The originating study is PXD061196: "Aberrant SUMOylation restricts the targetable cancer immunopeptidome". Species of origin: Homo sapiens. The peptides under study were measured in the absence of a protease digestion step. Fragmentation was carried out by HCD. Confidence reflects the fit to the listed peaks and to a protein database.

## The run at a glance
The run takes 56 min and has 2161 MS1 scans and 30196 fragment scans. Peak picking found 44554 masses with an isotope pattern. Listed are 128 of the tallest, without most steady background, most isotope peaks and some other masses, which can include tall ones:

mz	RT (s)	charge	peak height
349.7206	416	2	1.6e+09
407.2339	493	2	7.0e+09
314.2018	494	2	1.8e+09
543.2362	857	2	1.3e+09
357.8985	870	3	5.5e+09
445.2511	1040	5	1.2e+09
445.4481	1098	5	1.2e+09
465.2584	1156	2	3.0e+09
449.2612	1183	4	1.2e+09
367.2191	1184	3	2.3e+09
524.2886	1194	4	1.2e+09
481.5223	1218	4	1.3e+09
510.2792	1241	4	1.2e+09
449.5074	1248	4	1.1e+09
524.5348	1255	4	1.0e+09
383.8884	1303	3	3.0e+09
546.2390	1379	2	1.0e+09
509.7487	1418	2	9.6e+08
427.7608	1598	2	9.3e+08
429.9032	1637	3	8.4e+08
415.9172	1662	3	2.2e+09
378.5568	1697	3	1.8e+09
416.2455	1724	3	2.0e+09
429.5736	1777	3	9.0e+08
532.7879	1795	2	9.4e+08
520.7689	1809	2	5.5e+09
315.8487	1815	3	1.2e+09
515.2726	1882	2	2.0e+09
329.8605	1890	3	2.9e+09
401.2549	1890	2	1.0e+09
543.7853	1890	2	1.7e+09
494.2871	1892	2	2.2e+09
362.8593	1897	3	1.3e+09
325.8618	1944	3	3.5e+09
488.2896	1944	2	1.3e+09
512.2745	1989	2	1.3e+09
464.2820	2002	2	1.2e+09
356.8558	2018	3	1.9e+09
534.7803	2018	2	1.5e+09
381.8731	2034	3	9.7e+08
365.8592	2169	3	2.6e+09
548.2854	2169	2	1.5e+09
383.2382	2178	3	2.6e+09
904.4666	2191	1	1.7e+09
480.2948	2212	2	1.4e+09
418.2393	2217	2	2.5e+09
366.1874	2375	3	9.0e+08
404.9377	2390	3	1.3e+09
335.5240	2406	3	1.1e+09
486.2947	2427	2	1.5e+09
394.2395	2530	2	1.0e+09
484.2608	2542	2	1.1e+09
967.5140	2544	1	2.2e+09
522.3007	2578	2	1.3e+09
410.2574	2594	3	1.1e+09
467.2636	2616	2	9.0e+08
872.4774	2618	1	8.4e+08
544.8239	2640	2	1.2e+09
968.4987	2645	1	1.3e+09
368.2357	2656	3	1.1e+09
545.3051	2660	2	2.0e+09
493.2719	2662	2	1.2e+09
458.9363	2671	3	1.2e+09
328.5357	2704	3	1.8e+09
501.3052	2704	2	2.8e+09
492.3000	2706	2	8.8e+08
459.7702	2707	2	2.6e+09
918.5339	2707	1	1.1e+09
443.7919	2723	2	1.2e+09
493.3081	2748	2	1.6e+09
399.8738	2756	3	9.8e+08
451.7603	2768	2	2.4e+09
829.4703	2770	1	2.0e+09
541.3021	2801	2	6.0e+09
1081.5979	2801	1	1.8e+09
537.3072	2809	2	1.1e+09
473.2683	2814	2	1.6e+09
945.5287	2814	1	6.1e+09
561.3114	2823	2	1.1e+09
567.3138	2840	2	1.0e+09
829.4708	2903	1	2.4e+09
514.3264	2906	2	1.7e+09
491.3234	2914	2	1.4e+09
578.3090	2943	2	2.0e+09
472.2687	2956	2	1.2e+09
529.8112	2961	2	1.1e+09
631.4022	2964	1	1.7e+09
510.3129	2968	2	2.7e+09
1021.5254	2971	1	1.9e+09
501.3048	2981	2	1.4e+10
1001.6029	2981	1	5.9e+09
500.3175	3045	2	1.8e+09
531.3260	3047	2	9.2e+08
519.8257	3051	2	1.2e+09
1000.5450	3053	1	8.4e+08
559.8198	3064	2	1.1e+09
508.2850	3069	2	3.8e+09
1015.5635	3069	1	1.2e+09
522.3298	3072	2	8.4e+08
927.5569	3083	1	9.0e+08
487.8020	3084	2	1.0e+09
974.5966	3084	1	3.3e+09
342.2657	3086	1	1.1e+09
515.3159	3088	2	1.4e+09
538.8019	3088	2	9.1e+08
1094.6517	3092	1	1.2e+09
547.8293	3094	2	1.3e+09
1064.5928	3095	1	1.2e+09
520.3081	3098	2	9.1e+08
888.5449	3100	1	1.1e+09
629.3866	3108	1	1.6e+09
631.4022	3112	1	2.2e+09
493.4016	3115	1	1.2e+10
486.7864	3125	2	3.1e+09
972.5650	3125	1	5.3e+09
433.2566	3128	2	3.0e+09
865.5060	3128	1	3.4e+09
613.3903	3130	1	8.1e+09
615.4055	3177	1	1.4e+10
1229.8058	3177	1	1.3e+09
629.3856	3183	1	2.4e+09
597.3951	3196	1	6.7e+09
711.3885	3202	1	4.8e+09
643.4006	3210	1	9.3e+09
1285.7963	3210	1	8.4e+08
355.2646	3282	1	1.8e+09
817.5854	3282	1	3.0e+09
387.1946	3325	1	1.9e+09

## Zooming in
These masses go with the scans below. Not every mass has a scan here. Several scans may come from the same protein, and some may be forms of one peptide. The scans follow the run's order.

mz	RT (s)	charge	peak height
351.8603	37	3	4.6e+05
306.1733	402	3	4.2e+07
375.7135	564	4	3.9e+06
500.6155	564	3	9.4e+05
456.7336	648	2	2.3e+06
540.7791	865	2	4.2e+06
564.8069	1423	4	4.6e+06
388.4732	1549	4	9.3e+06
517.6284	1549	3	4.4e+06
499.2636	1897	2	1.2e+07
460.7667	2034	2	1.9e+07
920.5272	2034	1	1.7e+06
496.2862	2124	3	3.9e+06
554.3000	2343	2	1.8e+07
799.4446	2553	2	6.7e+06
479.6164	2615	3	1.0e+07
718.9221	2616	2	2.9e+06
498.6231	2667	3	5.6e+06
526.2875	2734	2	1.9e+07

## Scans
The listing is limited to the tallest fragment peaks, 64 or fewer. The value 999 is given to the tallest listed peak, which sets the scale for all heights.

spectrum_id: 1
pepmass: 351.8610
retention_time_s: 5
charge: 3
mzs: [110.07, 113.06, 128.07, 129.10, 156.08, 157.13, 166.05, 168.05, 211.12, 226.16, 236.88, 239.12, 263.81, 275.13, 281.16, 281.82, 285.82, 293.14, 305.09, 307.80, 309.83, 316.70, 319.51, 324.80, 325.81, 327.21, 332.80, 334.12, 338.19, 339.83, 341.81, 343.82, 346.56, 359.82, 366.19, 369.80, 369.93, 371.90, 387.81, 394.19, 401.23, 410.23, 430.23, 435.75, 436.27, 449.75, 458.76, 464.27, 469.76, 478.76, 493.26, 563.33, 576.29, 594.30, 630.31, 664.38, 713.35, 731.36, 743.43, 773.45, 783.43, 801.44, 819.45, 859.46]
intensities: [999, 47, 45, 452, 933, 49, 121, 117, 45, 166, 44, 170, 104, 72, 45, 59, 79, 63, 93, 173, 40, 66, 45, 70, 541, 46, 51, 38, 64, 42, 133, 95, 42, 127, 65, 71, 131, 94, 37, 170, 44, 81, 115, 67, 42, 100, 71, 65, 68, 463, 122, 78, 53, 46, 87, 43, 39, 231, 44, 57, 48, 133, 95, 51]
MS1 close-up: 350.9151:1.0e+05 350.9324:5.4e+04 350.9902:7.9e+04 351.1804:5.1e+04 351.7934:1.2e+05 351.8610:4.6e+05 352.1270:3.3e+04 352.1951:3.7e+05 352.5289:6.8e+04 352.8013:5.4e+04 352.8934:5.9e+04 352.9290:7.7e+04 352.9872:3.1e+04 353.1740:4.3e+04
Marked peaks: 156.08 = y(1) | 293.14 = y(2) | 394.19 = y(3) | 493.26 = y(4) | 630.31 = y(5) | 731.36 = y(6) | 366.19 = y(6)^2 | 859.46 = y(7) | 430.23 = y(7)^2 | 478.76 = y(8)^2 | 319.51 = y(8)^3 | 281.16 = b(5)^2 | 449.75 = b(8)^2 | 275.13 = y(2)-18 | 713.35 = y(6)-18 | 469.76 = y(8)-18^2 | 743.43 = b(7)-18 | 211.12 = int. TH-28 | 226.16 = int. PK | 239.12 = int. TH | 327.21 = int. PKT | 338.19 = int. THV | 464.27 = int. PKTH | 563.33 = int. PKTHV | 664.38 = int. PKTHVT | 110.07 = imm H
Shortlist:
1. PPKTHVTHH (confident, 99%)
From: HLA class I histocompatibility antigen, B alpha chain (HLA-B, P01889) (or a close relative)

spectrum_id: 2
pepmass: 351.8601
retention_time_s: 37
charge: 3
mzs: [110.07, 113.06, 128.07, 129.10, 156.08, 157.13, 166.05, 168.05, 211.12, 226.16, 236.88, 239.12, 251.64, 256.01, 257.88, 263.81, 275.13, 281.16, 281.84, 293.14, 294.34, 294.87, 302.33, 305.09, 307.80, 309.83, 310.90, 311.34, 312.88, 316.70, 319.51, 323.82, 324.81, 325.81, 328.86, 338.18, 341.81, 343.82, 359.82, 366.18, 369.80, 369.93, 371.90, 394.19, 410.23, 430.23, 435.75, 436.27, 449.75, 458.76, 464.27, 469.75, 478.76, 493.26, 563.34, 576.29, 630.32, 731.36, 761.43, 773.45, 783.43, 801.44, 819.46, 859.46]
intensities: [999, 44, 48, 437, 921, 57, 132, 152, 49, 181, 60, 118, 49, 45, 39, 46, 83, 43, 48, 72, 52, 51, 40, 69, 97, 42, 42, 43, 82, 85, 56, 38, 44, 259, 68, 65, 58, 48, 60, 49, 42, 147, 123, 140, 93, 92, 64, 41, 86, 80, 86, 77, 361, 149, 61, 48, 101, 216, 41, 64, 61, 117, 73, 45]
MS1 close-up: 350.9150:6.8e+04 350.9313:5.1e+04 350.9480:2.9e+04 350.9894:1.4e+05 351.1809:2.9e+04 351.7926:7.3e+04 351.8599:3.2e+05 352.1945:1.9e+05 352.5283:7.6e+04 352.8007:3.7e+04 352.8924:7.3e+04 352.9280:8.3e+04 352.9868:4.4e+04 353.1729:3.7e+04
The same precursor as scan 1. Shared peaks include scan 1's y(4), y(5), y(6), y(6)^2, y(7), y(7)^2, y(8)^2 and y(8)^3.
Marked peaks: 156.08 = y(1) | 293.14 = y(2) | 394.19 = y(3) | 493.26 = y(4) | 630.32 = y(5) | 731.36 = y(6) | 366.18 = y(6)^2 | 859.46 = y(7) | 430.23 = y(7)^2 | 478.76 = y(8)^2 | 319.51 = y(8)^3 | 281.16 = b(5)^2 | 761.43 = b(7) | 449.75 = b(8)^2 | 275.13 = y(2)-18 | 469.75 = y(8)-18^2 | 211.12 = int. TH-28 | 226.16 = int. PK | 239.12 = int. TH | 338.18 = int. THV | 464.27 = int. PKTH | 563.34 = int. PKTHV | 110.07 = imm H
Shortlist:
1. PPKTHVTHH (confident, 99%)
From: HLA class I histocompatibility antigen, B alpha chain (HLA-B, P01889) (or a close relative)

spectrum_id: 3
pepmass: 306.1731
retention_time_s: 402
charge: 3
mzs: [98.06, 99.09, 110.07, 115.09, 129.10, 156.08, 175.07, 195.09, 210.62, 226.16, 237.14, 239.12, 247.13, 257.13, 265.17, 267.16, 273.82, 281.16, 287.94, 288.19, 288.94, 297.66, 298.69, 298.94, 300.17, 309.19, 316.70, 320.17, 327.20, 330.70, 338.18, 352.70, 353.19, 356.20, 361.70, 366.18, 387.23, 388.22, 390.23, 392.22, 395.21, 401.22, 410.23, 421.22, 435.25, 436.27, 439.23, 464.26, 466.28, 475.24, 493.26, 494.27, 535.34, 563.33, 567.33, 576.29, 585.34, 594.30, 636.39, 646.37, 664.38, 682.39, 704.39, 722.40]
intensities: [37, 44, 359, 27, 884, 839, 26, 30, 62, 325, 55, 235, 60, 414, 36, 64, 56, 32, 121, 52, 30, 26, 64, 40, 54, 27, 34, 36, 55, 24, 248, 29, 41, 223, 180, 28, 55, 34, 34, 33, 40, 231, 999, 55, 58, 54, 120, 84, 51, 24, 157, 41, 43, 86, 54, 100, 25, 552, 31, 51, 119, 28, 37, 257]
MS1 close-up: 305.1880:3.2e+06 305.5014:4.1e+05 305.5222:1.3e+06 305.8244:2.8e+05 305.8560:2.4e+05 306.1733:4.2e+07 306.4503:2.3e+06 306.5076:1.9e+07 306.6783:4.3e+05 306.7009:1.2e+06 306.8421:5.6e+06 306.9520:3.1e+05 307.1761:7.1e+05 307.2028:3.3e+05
Against scan 2, the neutral mass is about 137.06 Da lighter. Shared peaks include scan 2's b(5)^2 and y(1). Moved by the same mass, divided by the ion's charge: that scan's y(3) to 257.13 (y(2) here), y(4) to 356.20 (y(3) here), y(5) to 493.26 (y(4) here), y(6) to 594.30 (y(5) here), y(6)^2 to 297.66 (y(5)^2 here).
Marked peaks: 156.08 = y(1) | 257.13 = y(2) | 356.20 = y(3) | 493.26 = y(4) | 247.13 = y(4)^2 | 594.30 = y(5) | 297.66 = y(5)^2 | 722.40 = y(6) | 361.70 = y(6)^2 | 410.23 = y(7)^2 | 273.82 = y(7)^3 | 281.16 = b(5)^2 | 330.70 = b(6)^2 | 239.12 = y(2)-18 | 338.18 = y(3)-18 | 475.24 = y(4)-18 | 576.29 = y(5)-18 | 704.39 = y(6)-18 | 352.70 = y(6)-18^2 | 353.19 = y(6)-17^2 | 401.22 = y(7)-18^2 | 300.17 = parent-18^3 | 226.16 = int. PK | 237.14 = int. HV | 309.19 = int. PKT-18 | 327.20 = int. PKT | 439.23 = int. THVT | 464.26 = int. PKTH | 466.28 = int. KTHV | 563.33 = int. PKTHV | 664.38 = int. PKTHVT | 110.07 = imm H
Shortlist:
1. PPKTHVTH (confident, 99%)
From: HLA class I histocompatibility antigen, B alpha chain (HLA-B, P01889) (or a close relative)

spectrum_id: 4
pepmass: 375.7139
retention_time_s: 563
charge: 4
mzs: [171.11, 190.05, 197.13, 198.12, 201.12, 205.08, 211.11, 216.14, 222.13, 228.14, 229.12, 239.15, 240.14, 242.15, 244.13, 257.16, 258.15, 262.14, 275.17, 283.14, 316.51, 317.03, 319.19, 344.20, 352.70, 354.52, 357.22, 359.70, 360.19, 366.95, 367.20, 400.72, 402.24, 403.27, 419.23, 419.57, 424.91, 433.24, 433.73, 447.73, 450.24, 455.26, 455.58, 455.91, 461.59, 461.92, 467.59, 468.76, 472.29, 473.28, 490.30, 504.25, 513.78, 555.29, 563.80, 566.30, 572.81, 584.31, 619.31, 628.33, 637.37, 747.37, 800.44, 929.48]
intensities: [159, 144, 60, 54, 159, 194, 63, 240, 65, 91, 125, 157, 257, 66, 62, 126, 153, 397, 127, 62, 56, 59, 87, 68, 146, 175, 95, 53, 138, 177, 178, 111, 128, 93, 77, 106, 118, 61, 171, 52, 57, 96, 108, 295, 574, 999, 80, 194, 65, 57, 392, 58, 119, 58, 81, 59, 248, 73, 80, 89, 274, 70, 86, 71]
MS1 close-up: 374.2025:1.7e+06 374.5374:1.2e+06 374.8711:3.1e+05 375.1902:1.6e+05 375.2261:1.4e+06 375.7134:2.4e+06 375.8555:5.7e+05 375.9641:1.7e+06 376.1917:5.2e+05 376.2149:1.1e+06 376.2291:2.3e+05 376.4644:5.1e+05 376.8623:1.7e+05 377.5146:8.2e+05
Marked peaks: 275.17 = y(2) | 403.27 = y(3) | 490.30 = y(4) | 637.37 = y(5) | 319.19 = y(5)^2 | 800.44 = y(6) | 400.72 = y(6)^2 | 929.48 = y(7) | 572.81 = y(9)^2 | 424.91 = y(10)^3 | 467.59 = y(11)^3 | 228.14 = b(2) | 257.16 = y(2)-18 | 258.15 = y(2)-17 | 472.29 = y(4)-18 | 473.28 = y(4)-17 | 563.80 = y(9)-18^2 | 211.11 = b(2)-17 | 344.20 = int. QKS
Shortlist:
1. VQKSKEYFSKQK (confident, 99%)
From: Peroxiredoxin-1 (PRDX1, Q06830)

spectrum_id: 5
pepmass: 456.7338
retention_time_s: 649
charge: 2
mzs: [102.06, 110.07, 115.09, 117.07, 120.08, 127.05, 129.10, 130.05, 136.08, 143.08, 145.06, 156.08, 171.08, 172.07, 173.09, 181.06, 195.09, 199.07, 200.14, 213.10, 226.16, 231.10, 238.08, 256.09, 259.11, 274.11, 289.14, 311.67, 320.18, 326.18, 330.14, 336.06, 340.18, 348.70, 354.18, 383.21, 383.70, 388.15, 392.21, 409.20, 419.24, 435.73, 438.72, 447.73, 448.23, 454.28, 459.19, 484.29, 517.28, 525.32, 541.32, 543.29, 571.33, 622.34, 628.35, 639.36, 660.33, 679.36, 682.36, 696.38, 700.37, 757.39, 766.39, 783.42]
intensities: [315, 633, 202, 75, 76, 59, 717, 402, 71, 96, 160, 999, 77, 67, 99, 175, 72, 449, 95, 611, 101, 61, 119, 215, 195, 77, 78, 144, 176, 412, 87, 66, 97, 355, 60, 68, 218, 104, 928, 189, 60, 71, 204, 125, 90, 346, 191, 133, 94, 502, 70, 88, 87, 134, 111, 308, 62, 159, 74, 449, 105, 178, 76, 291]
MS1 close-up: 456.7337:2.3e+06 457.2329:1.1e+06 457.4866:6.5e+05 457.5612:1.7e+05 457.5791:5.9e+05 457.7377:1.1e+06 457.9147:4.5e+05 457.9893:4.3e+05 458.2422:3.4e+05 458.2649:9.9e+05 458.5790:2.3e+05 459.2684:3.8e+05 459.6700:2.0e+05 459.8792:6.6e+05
Marked peaks: 156.08 = y(1) | 213.10 = y(2) | 326.18 = y(3) | 454.28 = y(4) | 525.32 = y(5) | 639.36 = y(6) | 320.18 = y(6)^2 | 696.38 = y(7) | 348.70 = y(7)^2 | 783.42 = y(8) | 392.21 = y(8)^2 | 130.05 = b(1) | 274.11 = b(3) | 388.15 = b(4) | 459.19 = b(5) | 700.37 = b(7) | 757.39 = b(8) | 195.09 = y(2)-18 | 622.34 = y(6)-17 | 311.67 = y(6)-17^2 | 679.36 = y(7)-17 | 340.18 = y(7)-17^2 | 766.39 = y(8)-17 | 383.21 = y(8)-18^2 | 383.70 = y(8)-17^2 | 199.07 = b(2)-18 | 256.09 = b(3)-18 | 682.36 = b(7)-18 | 102.06 = a(1) | 447.73 = parent-18^2 | 448.23 = parent-17^2 | 117.07 = int. SG-28 | 127.05 = int. SG-18 | 145.06 = int. SG | 172.07 = int. GN | 200.14 = int. AK | 259.11 = int. SGN | 330.14 = int. SGNA | 110.07 = imm H
Shortlist:
1. [Acetyl]-SSGNAKIGH (confident, 99%)
From: Peroxiredoxin-1 (PRDX1, Q06830)

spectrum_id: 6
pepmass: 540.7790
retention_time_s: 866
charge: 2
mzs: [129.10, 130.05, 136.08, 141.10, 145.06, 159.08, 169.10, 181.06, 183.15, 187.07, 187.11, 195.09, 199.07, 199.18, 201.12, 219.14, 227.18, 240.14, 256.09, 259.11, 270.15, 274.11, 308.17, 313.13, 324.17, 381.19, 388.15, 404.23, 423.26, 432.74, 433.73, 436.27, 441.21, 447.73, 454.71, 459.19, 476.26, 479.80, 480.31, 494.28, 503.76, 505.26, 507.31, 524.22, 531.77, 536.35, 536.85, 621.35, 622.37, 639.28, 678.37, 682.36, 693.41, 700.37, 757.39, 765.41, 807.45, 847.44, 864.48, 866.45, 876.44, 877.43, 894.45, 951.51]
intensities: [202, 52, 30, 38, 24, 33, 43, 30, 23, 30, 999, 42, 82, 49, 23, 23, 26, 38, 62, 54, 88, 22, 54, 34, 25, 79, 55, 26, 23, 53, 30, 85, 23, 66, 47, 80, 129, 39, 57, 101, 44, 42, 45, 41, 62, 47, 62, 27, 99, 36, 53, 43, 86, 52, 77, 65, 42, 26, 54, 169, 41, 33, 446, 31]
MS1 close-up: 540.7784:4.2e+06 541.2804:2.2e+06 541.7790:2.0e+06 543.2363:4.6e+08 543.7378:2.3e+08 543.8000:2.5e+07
Relative to scan 5, the neutral mass is about 168.09 Da heavier. Recurring here: that scan's b(1), b(3), b(4), b(5), b(7) and b(8). Moved by the same mass: that scan's y(1) to 324.17 (y(3) here), y(2) to 381.19 (y(4) here), y(3) to 494.28 (y(5) here), y(4) to 622.37 (y(6) here), y(5) to 693.41 (y(7) here).
Marked peaks: 187.11 = y(2) | 324.17 = y(3) | 381.19 = y(4) | 494.28 = y(5) | 622.37 = y(6) | 693.41 = y(7) | 807.45 = y(8) | 404.23 = y(8)^2 | 864.48 = y(9) | 432.74 = y(9)^2 | 951.51 = y(10) | 476.26 = y(10)^2 | 130.05 = b(1) | 274.11 = b(3) | 388.15 = b(4) | 459.19 = b(5) | 700.37 = b(7) | 757.39 = b(8) | 894.45 = b(9) | 447.73 = b(9)^2 | 169.10 = y(2)-18 | 847.44 = y(9)-17 | 199.07 = b(2)-18 | 256.09 = b(3)-18 | 682.36 = b(7)-18 | 876.44 = b(9)-18 | 877.43 = b(9)-17 | 866.45 = a(9) | 531.77 = parent-18^2 | 145.06 = int. SG | 195.09 = int. GH | 259.11 = int. SGN | 308.17 = int. IGH | 436.27 = int. KIGH
Shortlist:
1. [Acetyl]-SSGNAKIGHPA (confident, 99%)
From: Peroxiredoxin-1 (PRDX1, Q06830)

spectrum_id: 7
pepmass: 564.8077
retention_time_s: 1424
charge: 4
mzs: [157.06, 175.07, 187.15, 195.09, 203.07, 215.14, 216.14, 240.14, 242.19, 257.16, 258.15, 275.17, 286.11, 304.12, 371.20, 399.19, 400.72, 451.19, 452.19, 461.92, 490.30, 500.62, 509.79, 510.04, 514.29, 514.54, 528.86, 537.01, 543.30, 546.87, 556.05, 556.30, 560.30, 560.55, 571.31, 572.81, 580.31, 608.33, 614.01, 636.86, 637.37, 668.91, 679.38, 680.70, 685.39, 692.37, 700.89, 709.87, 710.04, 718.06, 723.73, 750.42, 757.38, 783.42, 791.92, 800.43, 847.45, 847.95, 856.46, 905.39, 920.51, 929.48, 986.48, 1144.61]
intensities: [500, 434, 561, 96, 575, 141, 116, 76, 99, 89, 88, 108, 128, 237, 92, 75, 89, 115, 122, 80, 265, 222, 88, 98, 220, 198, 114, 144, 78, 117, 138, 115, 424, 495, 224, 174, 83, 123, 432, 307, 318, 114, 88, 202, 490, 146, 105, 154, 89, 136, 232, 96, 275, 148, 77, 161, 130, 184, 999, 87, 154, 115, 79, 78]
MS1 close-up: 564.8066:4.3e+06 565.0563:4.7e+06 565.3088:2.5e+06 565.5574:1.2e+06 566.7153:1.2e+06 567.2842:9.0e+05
Against scan 4, this peptide measures about 756.38 Da heavier. Shared peaks include scan 4's y(2), y(4), y(5), y(6), y(6)^2, y(7) and y(9)^2.
Marked peaks: 275.17 = y(2) | 490.30 = y(4) | 637.37 = y(5) | 800.43 = y(6) | 400.72 = y(6)^2 | 929.48 = y(7) | 1144.61 = y(9) | 572.81 = y(9)^2 | 636.86 = y(10)^2 | 700.89 = y(11)^2 | 750.42 = y(12)^2 | 500.62 = y(12)^3 | 856.46 = y(14)^2 | 571.31 = y(14)^3 | 920.51 = y(15)^2 | 614.01 = y(15)^3 | 685.39 = y(17)^3 | 514.29 = y(17)^4 | 723.73 = y(18)^3 | 203.07 = b(2) | 304.12 = b(3) | 757.38 = b(7) | 257.16 = y(2)-18 | 258.15 = y(2)-17 | 692.37 = y(11)-17^2 | 847.45 = y(14)-18^2 | 847.95 = y(14)-17^2 | 286.11 = b(3)-18 | 399.19 = b(4)-18 | 175.07 = a(2) | 560.30 = parent-18^4 | 560.55 = parent-17^4 | 187.15 = int. TI-28 | 215.14 = int. TI | 216.14 = int. KS | 242.19 = int. IK | 514.54 = y(17)^4+i
Shortlist:
1. SDTIKPDVQKSKEYFSKQK (confident, 99%)
From: Peroxiredoxin-1 (PRDX1, Q06830)

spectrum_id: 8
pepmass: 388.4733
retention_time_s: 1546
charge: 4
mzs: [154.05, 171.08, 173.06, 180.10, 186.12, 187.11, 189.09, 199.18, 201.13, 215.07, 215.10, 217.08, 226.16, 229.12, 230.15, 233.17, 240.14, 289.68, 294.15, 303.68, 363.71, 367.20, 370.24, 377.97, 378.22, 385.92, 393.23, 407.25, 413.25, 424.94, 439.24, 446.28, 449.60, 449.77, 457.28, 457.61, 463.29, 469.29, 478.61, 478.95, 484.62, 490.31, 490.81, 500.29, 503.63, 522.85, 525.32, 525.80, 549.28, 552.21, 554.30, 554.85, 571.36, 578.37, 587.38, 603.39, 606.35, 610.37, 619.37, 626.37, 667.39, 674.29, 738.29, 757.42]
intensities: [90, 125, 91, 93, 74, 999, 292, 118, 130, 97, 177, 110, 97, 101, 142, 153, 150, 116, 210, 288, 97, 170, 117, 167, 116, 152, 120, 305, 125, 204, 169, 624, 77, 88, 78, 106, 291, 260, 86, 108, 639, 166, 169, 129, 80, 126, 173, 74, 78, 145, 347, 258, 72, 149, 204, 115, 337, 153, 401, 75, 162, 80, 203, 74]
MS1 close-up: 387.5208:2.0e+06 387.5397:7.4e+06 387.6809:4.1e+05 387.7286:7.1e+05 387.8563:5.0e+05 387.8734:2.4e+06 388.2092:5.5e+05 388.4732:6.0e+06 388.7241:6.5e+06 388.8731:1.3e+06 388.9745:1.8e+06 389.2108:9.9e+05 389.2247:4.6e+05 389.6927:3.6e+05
Marked peaks: 294.15 = y(2) | 554.30 = y(4) | 667.39 = y(5) | 490.81 = y(8)^2 | 554.85 = y(9)^2 | 370.24 = y(9)^3 | 619.37 = y(10)^2 | 413.25 = y(10)^3 | 446.28 = y(11)^3 | 484.62 = y(12)^3 | 363.71 = y(12)^4 | 215.07 = b(2) | 230.15 = y(2)-64 | 490.31 = y(4)-64 | 603.39 = y(5)-64 | 522.85 = y(9)-64^2 | 587.38 = y(10)-64^2 | 610.37 = y(10)-18^2
Shortlist:
1. [Acetyl]-GDVEKGKKIFIM[Oxidation]K (confident, 99%)
From: Cytochrome c (CYCS, P99999)

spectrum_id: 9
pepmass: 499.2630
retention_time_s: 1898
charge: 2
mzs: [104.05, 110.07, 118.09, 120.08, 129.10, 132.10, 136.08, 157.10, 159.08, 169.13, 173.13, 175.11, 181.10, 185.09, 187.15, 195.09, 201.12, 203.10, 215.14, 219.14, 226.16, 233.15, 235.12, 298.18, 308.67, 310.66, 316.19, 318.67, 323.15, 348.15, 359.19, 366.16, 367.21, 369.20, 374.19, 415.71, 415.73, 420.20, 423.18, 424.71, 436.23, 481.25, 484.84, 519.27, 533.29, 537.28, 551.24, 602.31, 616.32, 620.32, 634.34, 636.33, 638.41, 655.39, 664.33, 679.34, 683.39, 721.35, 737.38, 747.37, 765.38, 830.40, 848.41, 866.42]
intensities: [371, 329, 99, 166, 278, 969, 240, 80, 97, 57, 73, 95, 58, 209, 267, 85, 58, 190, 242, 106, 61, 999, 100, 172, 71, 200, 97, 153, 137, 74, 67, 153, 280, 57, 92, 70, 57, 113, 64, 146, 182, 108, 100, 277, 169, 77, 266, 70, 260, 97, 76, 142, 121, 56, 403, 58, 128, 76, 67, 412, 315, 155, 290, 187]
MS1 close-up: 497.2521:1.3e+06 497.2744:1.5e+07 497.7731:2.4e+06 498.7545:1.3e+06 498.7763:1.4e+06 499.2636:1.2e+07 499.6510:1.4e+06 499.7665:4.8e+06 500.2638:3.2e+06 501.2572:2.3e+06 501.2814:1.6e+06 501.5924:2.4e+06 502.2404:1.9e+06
Marked peaks: 132.10 = y(1) | 233.15 = y(2) | 366.16 = b(3) | 423.18 = b(4) | 551.24 = b(5) | 664.33 = b(6) | 765.38 = b(7) | 866.42 = b(8) | 215.14 = y(2)-18 | 316.19 = y(3)-18 | 348.15 = b(3)-18 | 747.37 = b(7)-18 | 374.19 = b(7)-18^2 | 848.41 = b(8)-18 | 424.71 = b(8)-18^2 | 636.33 = a(6) | 737.38 = a(7) | 175.11 = int. TT-28 | 185.09 = int. TT-18 | 195.09 = int. HG | 203.10 = int. TT | 235.12 = int. PH | 323.15 = int. HGQ | 420.20 = int. PHGQ | 436.23 = int. HGQL | 533.29 = int. PHGQL | 634.34 = int. PHGQLT | 104.05 = imm M | 110.07 = imm H
Shortlist:
1. MPHGQLTTI (confident, 99%)
From: Thymocyte selection-associated high mobility group box protein TOX (TOX, O94900)

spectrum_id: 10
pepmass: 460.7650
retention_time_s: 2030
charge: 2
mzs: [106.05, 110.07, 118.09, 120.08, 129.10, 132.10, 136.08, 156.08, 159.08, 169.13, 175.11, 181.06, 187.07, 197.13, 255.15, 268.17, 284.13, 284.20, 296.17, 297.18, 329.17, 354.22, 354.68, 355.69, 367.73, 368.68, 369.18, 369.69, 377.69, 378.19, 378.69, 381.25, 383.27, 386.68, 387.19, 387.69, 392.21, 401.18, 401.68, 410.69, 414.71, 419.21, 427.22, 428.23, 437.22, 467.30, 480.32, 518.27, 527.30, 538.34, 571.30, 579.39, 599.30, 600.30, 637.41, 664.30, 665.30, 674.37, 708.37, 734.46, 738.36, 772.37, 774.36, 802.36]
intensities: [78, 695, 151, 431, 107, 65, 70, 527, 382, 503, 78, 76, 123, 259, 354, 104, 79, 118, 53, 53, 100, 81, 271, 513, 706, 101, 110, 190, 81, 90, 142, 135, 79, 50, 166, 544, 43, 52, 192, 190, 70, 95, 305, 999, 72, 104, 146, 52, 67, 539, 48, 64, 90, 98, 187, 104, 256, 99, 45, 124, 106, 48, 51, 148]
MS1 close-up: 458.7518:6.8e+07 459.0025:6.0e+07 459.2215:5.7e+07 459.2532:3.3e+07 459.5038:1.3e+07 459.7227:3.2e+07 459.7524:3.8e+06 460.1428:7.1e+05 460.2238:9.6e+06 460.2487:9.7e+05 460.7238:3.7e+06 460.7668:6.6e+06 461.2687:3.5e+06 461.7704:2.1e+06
Marked peaks: 156.08 = y(1) | 255.15 = y(2) | 354.22 = y(3) | 467.30 = y(4) | 538.34 = y(5) | 637.41 = y(6) | 734.46 = y(7) | 367.73 = y(7)^2 | 187.07 = b(2) | 284.13 = b(3) | 159.08 = a(2) | 268.17 = int. APV | 284.20 = int. VAL | 381.25 = int. PVAL | 383.27 = int. VALV | 480.32 = int. PVALV | 579.39 = int. PVALVV | 110.07 = imm H
Shortlist:
1. DAPVALVVH (confident, 99%)
From: Zinc phosphodiesterase ELAC protein 2 (ELAC2, Q9BQ52)

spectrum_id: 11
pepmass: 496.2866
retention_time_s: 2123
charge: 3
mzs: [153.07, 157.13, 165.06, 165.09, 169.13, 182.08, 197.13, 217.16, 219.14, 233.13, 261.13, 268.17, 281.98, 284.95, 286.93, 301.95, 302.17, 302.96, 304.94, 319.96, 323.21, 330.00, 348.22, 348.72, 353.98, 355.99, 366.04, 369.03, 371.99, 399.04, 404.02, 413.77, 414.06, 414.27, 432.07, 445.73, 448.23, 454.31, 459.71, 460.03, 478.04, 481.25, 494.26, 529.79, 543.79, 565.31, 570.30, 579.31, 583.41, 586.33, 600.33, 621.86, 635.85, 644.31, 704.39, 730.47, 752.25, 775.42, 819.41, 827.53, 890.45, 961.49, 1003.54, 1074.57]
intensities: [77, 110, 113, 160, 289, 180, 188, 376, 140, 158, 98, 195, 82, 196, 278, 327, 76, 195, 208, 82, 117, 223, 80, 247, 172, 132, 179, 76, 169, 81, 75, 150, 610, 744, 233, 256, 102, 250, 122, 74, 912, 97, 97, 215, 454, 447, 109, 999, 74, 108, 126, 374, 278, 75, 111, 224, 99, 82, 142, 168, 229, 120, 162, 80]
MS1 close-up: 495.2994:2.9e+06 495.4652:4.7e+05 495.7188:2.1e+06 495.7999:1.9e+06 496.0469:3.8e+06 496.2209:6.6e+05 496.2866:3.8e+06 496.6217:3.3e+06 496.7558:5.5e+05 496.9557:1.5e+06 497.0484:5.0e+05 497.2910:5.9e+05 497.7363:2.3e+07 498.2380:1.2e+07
Marked peaks: 217.16 = y(2) | 448.23 = b(3) | 704.39 = b(6) | 819.41 = b(7) | 890.45 = b(8) | 445.73 = b(8)^2 | 494.26 = b(9)^2 | 543.79 = b(10)^2 | 579.31 = b(11)^2 | 635.85 = b(12)^2 | 570.30 = b(11)-18^2 | 268.17 = int. APV
Shortlist:
1. RYQGKADAPVALVV (confident, 99%)
From: Zinc phosphodiesterase ELAC protein 2 (ELAC2, Q9BQ52)

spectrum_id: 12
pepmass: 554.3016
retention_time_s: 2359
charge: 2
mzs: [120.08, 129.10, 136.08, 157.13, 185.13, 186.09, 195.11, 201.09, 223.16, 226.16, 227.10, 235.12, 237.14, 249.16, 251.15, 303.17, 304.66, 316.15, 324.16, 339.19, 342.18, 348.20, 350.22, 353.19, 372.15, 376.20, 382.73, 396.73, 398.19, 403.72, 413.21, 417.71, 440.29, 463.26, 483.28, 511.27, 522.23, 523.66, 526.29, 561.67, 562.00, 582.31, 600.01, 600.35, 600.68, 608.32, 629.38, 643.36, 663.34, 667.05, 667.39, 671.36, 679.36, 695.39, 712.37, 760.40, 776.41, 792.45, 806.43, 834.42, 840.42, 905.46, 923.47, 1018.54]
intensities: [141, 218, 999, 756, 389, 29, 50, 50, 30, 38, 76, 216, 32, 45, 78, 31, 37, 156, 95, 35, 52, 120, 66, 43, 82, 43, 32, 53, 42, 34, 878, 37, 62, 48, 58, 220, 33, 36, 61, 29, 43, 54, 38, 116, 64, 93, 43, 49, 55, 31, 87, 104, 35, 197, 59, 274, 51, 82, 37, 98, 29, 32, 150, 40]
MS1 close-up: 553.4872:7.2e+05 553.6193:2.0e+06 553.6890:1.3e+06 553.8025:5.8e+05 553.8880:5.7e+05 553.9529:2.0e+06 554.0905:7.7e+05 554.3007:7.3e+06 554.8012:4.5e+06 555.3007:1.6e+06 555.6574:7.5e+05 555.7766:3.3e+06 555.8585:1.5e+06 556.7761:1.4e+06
Marked peaks: 316.15 = y(3) | 413.21 = y(4) | 526.29 = y(5) | 663.34 = y(6) | 760.40 = y(7) | 923.47 = y(8) | 185.13 = b(2) | 582.31 = b(5) | 695.39 = b(6) | 792.45 = b(7) | 396.73 = b(7)^2 | 1018.54 = b(9) | 201.09 = y(2)-18 | 905.46 = y(8)-18 | 339.19 = b(6)-18^2 | 157.13 = a(2) | 667.39 = a(6) | 195.11 = int. PP | 223.16 = int. HL-28 | 227.10 = int. PE | 235.12 = int. PH | 251.15 = int. HL | 324.16 = int. PPE | 348.20 = int. PHL | 398.19 = int. YPH | 511.27 = int. LYPH | 671.36 = int. PHLPPE | 136.08 = imm Y
Shortlist:
1. ALYPHLPPEA (confident, 99%)
From: Sequestosome-1 (SQSTM1, Q13501)

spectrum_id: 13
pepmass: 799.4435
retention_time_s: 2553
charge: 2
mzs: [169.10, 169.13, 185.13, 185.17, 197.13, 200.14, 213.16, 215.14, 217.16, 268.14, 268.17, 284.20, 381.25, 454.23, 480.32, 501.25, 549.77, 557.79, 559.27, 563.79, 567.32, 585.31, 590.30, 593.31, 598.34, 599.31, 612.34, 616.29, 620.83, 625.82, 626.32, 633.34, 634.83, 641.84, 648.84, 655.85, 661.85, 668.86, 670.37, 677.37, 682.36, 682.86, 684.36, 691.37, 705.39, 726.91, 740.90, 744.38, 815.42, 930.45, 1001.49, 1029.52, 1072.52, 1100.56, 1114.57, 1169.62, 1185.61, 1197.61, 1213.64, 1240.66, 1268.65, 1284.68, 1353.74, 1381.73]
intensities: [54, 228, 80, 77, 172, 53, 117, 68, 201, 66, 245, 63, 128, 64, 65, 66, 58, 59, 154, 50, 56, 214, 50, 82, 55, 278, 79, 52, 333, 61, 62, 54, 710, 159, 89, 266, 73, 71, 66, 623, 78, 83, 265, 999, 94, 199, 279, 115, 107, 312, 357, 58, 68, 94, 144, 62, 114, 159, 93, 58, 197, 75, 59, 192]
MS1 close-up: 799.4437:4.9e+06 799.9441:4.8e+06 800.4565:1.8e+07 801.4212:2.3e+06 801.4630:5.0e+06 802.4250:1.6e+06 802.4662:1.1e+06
Relative to scan 11, this peptide measures about 111.03 Da heavier. Recurring here: scan 11's y(2). Moved by the same mass, divided by the ion's charge: scan 11's b(3) to 559.27 (b(4) here), b(6) to 815.42 (b(7) here), b(7) to 930.45 (b(8) here), b(8) to 1001.49 (b(9) here), b(8)^2 to 501.25 (b(9)^2 here).
Marked peaks: 217.16 = y(2) | 268.14 = b(2) | 559.27 = b(4) | 616.29 = b(5) | 744.38 = b(6) | 815.42 = b(7) | 930.45 = b(8) | 1001.49 = b(9) | 501.25 = b(9)^2 | 549.77 = b(10)^2 | 1197.61 = b(11) | 599.31 = b(11)^2 | 1268.65 = b(12) | 634.83 = b(12)^2 | 1381.73 = b(13) | 691.37 = b(13)^2 | 740.90 = b(14)^2 | 590.30 = b(11)-18^2 | 625.82 = b(12)-18^2 | 682.36 = b(13)-18^2 | 1169.62 = a(11) | 1240.66 = a(12) | 1353.74 = a(13) | 169.10 = int. AP | 169.13 = int. PV-28 | 185.13 = int. AL | 185.17 = int. LV-28 | 197.13 = int. PV | 200.14 = int. KA | 213.16 = int. LV | 268.17 = int. APV | 284.20 = int. VAL | 381.25 = int. PVAL | 480.32 = int. PVALV | 626.32 = b(12)-18^2+i | 682.86 = b(13)-18^2+i
Shortlist:
1. [Gln->pyro-Glu]-QRYQGKADAPVALVV (confident, 99%)
From: Zinc phosphodiesterase ELAC protein 2 (ELAC2, Q9BQ52)

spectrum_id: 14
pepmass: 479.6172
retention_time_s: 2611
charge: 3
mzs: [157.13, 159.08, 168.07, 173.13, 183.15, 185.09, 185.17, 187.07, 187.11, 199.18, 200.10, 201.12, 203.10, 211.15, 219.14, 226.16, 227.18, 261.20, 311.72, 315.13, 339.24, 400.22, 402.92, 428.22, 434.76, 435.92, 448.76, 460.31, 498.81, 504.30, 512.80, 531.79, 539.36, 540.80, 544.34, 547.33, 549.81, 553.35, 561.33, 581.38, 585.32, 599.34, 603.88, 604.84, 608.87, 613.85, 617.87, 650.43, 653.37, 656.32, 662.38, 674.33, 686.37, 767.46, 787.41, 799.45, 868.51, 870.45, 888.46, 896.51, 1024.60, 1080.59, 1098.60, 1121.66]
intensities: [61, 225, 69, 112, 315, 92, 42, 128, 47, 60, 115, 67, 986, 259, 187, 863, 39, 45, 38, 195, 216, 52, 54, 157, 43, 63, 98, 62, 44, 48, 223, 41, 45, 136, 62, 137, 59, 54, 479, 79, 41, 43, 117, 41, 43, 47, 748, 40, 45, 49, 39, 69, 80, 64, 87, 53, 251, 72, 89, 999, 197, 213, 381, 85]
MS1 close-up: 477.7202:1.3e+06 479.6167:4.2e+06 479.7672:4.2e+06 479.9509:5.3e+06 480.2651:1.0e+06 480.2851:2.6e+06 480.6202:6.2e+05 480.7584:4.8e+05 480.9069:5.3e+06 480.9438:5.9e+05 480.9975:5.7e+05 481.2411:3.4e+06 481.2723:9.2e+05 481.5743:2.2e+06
Marked peaks: 203.10 = y(2) | 674.33 = y(5) | 787.41 = y(6) | 888.46 = y(7) | 1098.60 = y(9) | 549.81 = y(9)^2 | 613.85 = y(10)^2 | 662.38 = y(11)^2 | 211.15 = b(2) | 339.24 = b(3) | 650.43 = b(6) | 460.31 = b(8)^2 | 553.35 = b(9)^2 | 617.87 = b(10)^2 | 185.09 = y(2)-18 | 656.32 = y(5)-18 | 870.45 = y(7)-18 | 1080.59 = y(9)-18 | 540.80 = y(9)-18^2 | 653.37 = y(11)-18^2 | 544.34 = b(9)-18^2 | 608.87 = b(10)-18^2 | 183.15 = a(2) | 226.16 = int. PK | 581.38 = int. PLTLR | 585.32 = int. LRWE | 767.46 = int. PLTLRW
Shortlist:
1. LPKPLTLRWEPS (confident, 99%)
From: HLA class I histocompatibility antigen, B alpha chain (HLA-B, P01889)

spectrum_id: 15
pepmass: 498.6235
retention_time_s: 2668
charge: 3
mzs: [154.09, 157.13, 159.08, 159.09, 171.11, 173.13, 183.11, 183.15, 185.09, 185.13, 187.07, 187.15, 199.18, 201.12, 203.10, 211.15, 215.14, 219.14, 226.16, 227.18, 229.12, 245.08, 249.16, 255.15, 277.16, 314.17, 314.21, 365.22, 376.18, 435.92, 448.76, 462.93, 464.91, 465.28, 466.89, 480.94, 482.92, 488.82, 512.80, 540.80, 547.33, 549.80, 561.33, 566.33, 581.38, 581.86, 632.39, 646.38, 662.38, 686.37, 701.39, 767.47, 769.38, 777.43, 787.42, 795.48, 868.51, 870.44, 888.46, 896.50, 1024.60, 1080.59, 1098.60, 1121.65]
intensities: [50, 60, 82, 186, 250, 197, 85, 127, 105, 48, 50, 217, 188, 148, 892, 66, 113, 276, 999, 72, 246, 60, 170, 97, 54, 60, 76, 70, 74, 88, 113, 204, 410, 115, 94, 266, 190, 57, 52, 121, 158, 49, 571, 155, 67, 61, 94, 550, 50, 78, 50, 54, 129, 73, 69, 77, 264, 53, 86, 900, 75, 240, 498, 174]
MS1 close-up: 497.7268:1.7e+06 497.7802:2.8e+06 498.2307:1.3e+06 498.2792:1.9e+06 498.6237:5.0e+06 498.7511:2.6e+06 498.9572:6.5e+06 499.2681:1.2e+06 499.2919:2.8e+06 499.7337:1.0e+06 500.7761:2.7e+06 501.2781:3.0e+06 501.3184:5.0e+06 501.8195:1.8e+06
Compared with scan 14, this peptide measures about 57.02 Da heavier. Shared peaks include that scan's y(2), y(6), y(7), y(9), y(9)^2 and y(11)^2. Moved by the same mass, divided by the ion's charge: that scan's b(8)^2 to 488.82 (b(9)^2 here), b(9)^2 to 581.86 (b(10)^2 here), b(10)^2 to 646.38 (b(11)^2 here).
Marked peaks: 203.10 = y(2) | 787.42 = y(6) | 888.46 = y(7) | 1098.60 = y(9) | 549.80 = y(9)^2 | 662.38 = y(11)^2 | 171.11 = b(2) | 488.82 = b(9)^2 | 581.86 = b(10)^2 | 646.38 = b(11)^2 | 185.09 = y(2)-18 | 1080.59 = y(9)-18 | 540.80 = y(9)-18^2 | 581.38 = int. PLTLR | 767.47 = int. PLTLRW | 159.09 = imm W
Shortlist:
1. GLPKPLTLRWEPS (confident, 99%)
From: HLA class I histocompatibility antigen, B alpha chain (HLA-B, P01889)

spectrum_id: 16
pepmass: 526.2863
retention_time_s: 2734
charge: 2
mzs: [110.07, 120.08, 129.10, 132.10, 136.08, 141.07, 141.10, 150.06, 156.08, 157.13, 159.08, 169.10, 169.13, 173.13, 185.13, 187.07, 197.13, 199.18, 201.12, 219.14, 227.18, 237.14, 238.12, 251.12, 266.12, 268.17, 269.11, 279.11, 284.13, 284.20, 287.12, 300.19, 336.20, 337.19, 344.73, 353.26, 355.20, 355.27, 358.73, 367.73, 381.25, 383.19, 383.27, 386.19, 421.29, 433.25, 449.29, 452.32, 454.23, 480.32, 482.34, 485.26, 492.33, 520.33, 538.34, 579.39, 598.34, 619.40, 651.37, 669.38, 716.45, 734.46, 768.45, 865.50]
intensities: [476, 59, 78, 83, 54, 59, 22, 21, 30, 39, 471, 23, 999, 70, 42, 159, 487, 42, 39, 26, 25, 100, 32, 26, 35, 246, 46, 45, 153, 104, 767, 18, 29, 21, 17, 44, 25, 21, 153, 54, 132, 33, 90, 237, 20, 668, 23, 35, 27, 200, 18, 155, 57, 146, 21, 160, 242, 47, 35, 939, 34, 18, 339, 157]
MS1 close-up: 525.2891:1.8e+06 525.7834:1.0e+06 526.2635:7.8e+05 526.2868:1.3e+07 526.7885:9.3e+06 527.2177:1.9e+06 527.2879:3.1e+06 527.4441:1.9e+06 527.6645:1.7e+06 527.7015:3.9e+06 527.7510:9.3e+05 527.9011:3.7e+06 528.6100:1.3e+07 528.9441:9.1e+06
Compared with scan 10, this peptide measures about 131.04 Da heavier. Recurring here: scan 10's b(2) and b(3). Shifted by that mass: that scan's y(1) to 287.12 (y(2) here), y(2) to 386.19 (y(3) here), y(3) to 485.26 (y(4) here), y(4) to 598.34 (y(5) here), y(5) to 669.38 (y(6) here).
Marked peaks: 150.06 = y(1) | 287.12 = y(2) | 386.19 = y(3) | 485.26 = y(4) | 598.34 = y(5) | 669.38 = y(6) | 768.45 = y(7) | 865.50 = y(8) | 433.25 = y(8)^2 | 187.07 = b(2) | 284.13 = b(3) | 383.19 = b(4) | 454.23 = b(5) | 269.11 = y(2)-18 | 266.12 = b(3)-18 | 159.08 = a(2) | 355.20 = a(4) | 141.10 = int. AP-28 | 157.13 = int. AL-28 | 169.10 = int. AP | 169.13 = int. PV-28 | 185.13 = int. AL | 197.13 = int. PV | 237.14 = int. VH | 268.17 = int. APV | 284.20 = int. VAL | 336.20 = int. VVH | 381.25 = int. PVAL | 383.27 = int. VALV | 449.29 = int. LVVH | 480.32 = int. PVALV | 579.39 = int. PVALVV | 110.07 = imm H
Shortlist:
1. DAPVALVVHM (confident, 99%)
From: Zinc phosphodiesterase ELAC protein 2 (ELAC2, Q9BQ52)

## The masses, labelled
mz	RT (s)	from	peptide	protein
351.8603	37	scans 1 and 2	PPKTHVTHH	HLA-B (or a close relative)
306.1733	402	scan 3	PPKTHVTH	HLA-B (or a close relative)
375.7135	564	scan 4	VQKSKEYFSKQK	PRDX1
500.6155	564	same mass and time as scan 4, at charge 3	VQKSKEYFSKQK	PRDX1
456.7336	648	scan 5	[Acetyl]-SSGNAKIGH	PRDX1
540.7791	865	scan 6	[Acetyl]-SSGNAKIGHPA	PRDX1
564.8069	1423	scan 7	SDTIKPDVQKSKEYFSKQK	PRDX1
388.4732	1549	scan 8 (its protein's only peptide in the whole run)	[Acetyl]-GDVEKGKKIFIM[Oxidation]K	CYCS (rests on one peptide)
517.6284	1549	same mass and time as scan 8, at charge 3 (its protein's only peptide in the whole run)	[Acetyl]-GDVEKGKKIFIM[Oxidation]K	CYCS (rests on one peptide)
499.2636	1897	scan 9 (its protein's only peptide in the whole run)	MPHGQLTTI	TOX (rests on one peptide)
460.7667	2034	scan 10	DAPVALVVH	ELAC2
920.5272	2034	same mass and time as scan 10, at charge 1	DAPVALVVH	ELAC2
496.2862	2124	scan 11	RYQGKADAPVALVV	ELAC2
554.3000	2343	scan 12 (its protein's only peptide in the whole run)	ALYPHLPPEA	SQSTM1 (rests on one peptide)
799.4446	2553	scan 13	[Gln->pyro-Glu]-QRYQGKADAPVALVV	ELAC2
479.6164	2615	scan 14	LPKPLTLRWEPS	HLA-B
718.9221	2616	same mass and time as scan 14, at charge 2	LPKPLTLRWEPS	HLA-B
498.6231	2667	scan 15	GLPKPLTLRWEPS	HLA-B
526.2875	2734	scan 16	DAPVALVVHM	ELAC2

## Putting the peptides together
- Scans 1, 2, 3, 14 and 15: 4 peptides of HLA class I histocompatibility antigen, B alpha chain (HLA-B, P01889). These scans cover residues 208-216 and 289-301 of its 362 residues. 2 of the peptides could also come from a close relative.
- Scans 4, 5, 6 and 7: 4 peptides of Peroxiredoxin-1 (PRDX1, Q06830). These scans cover residues 2-12 and 181-199 of its 199 residues.
- Scans 10, 11, 13 and 16: 4 peptides of Zinc phosphodiesterase ELAC protein 2 (ELAC2, Q9BQ52). These scans cover residues 327-343 of its 826 residues.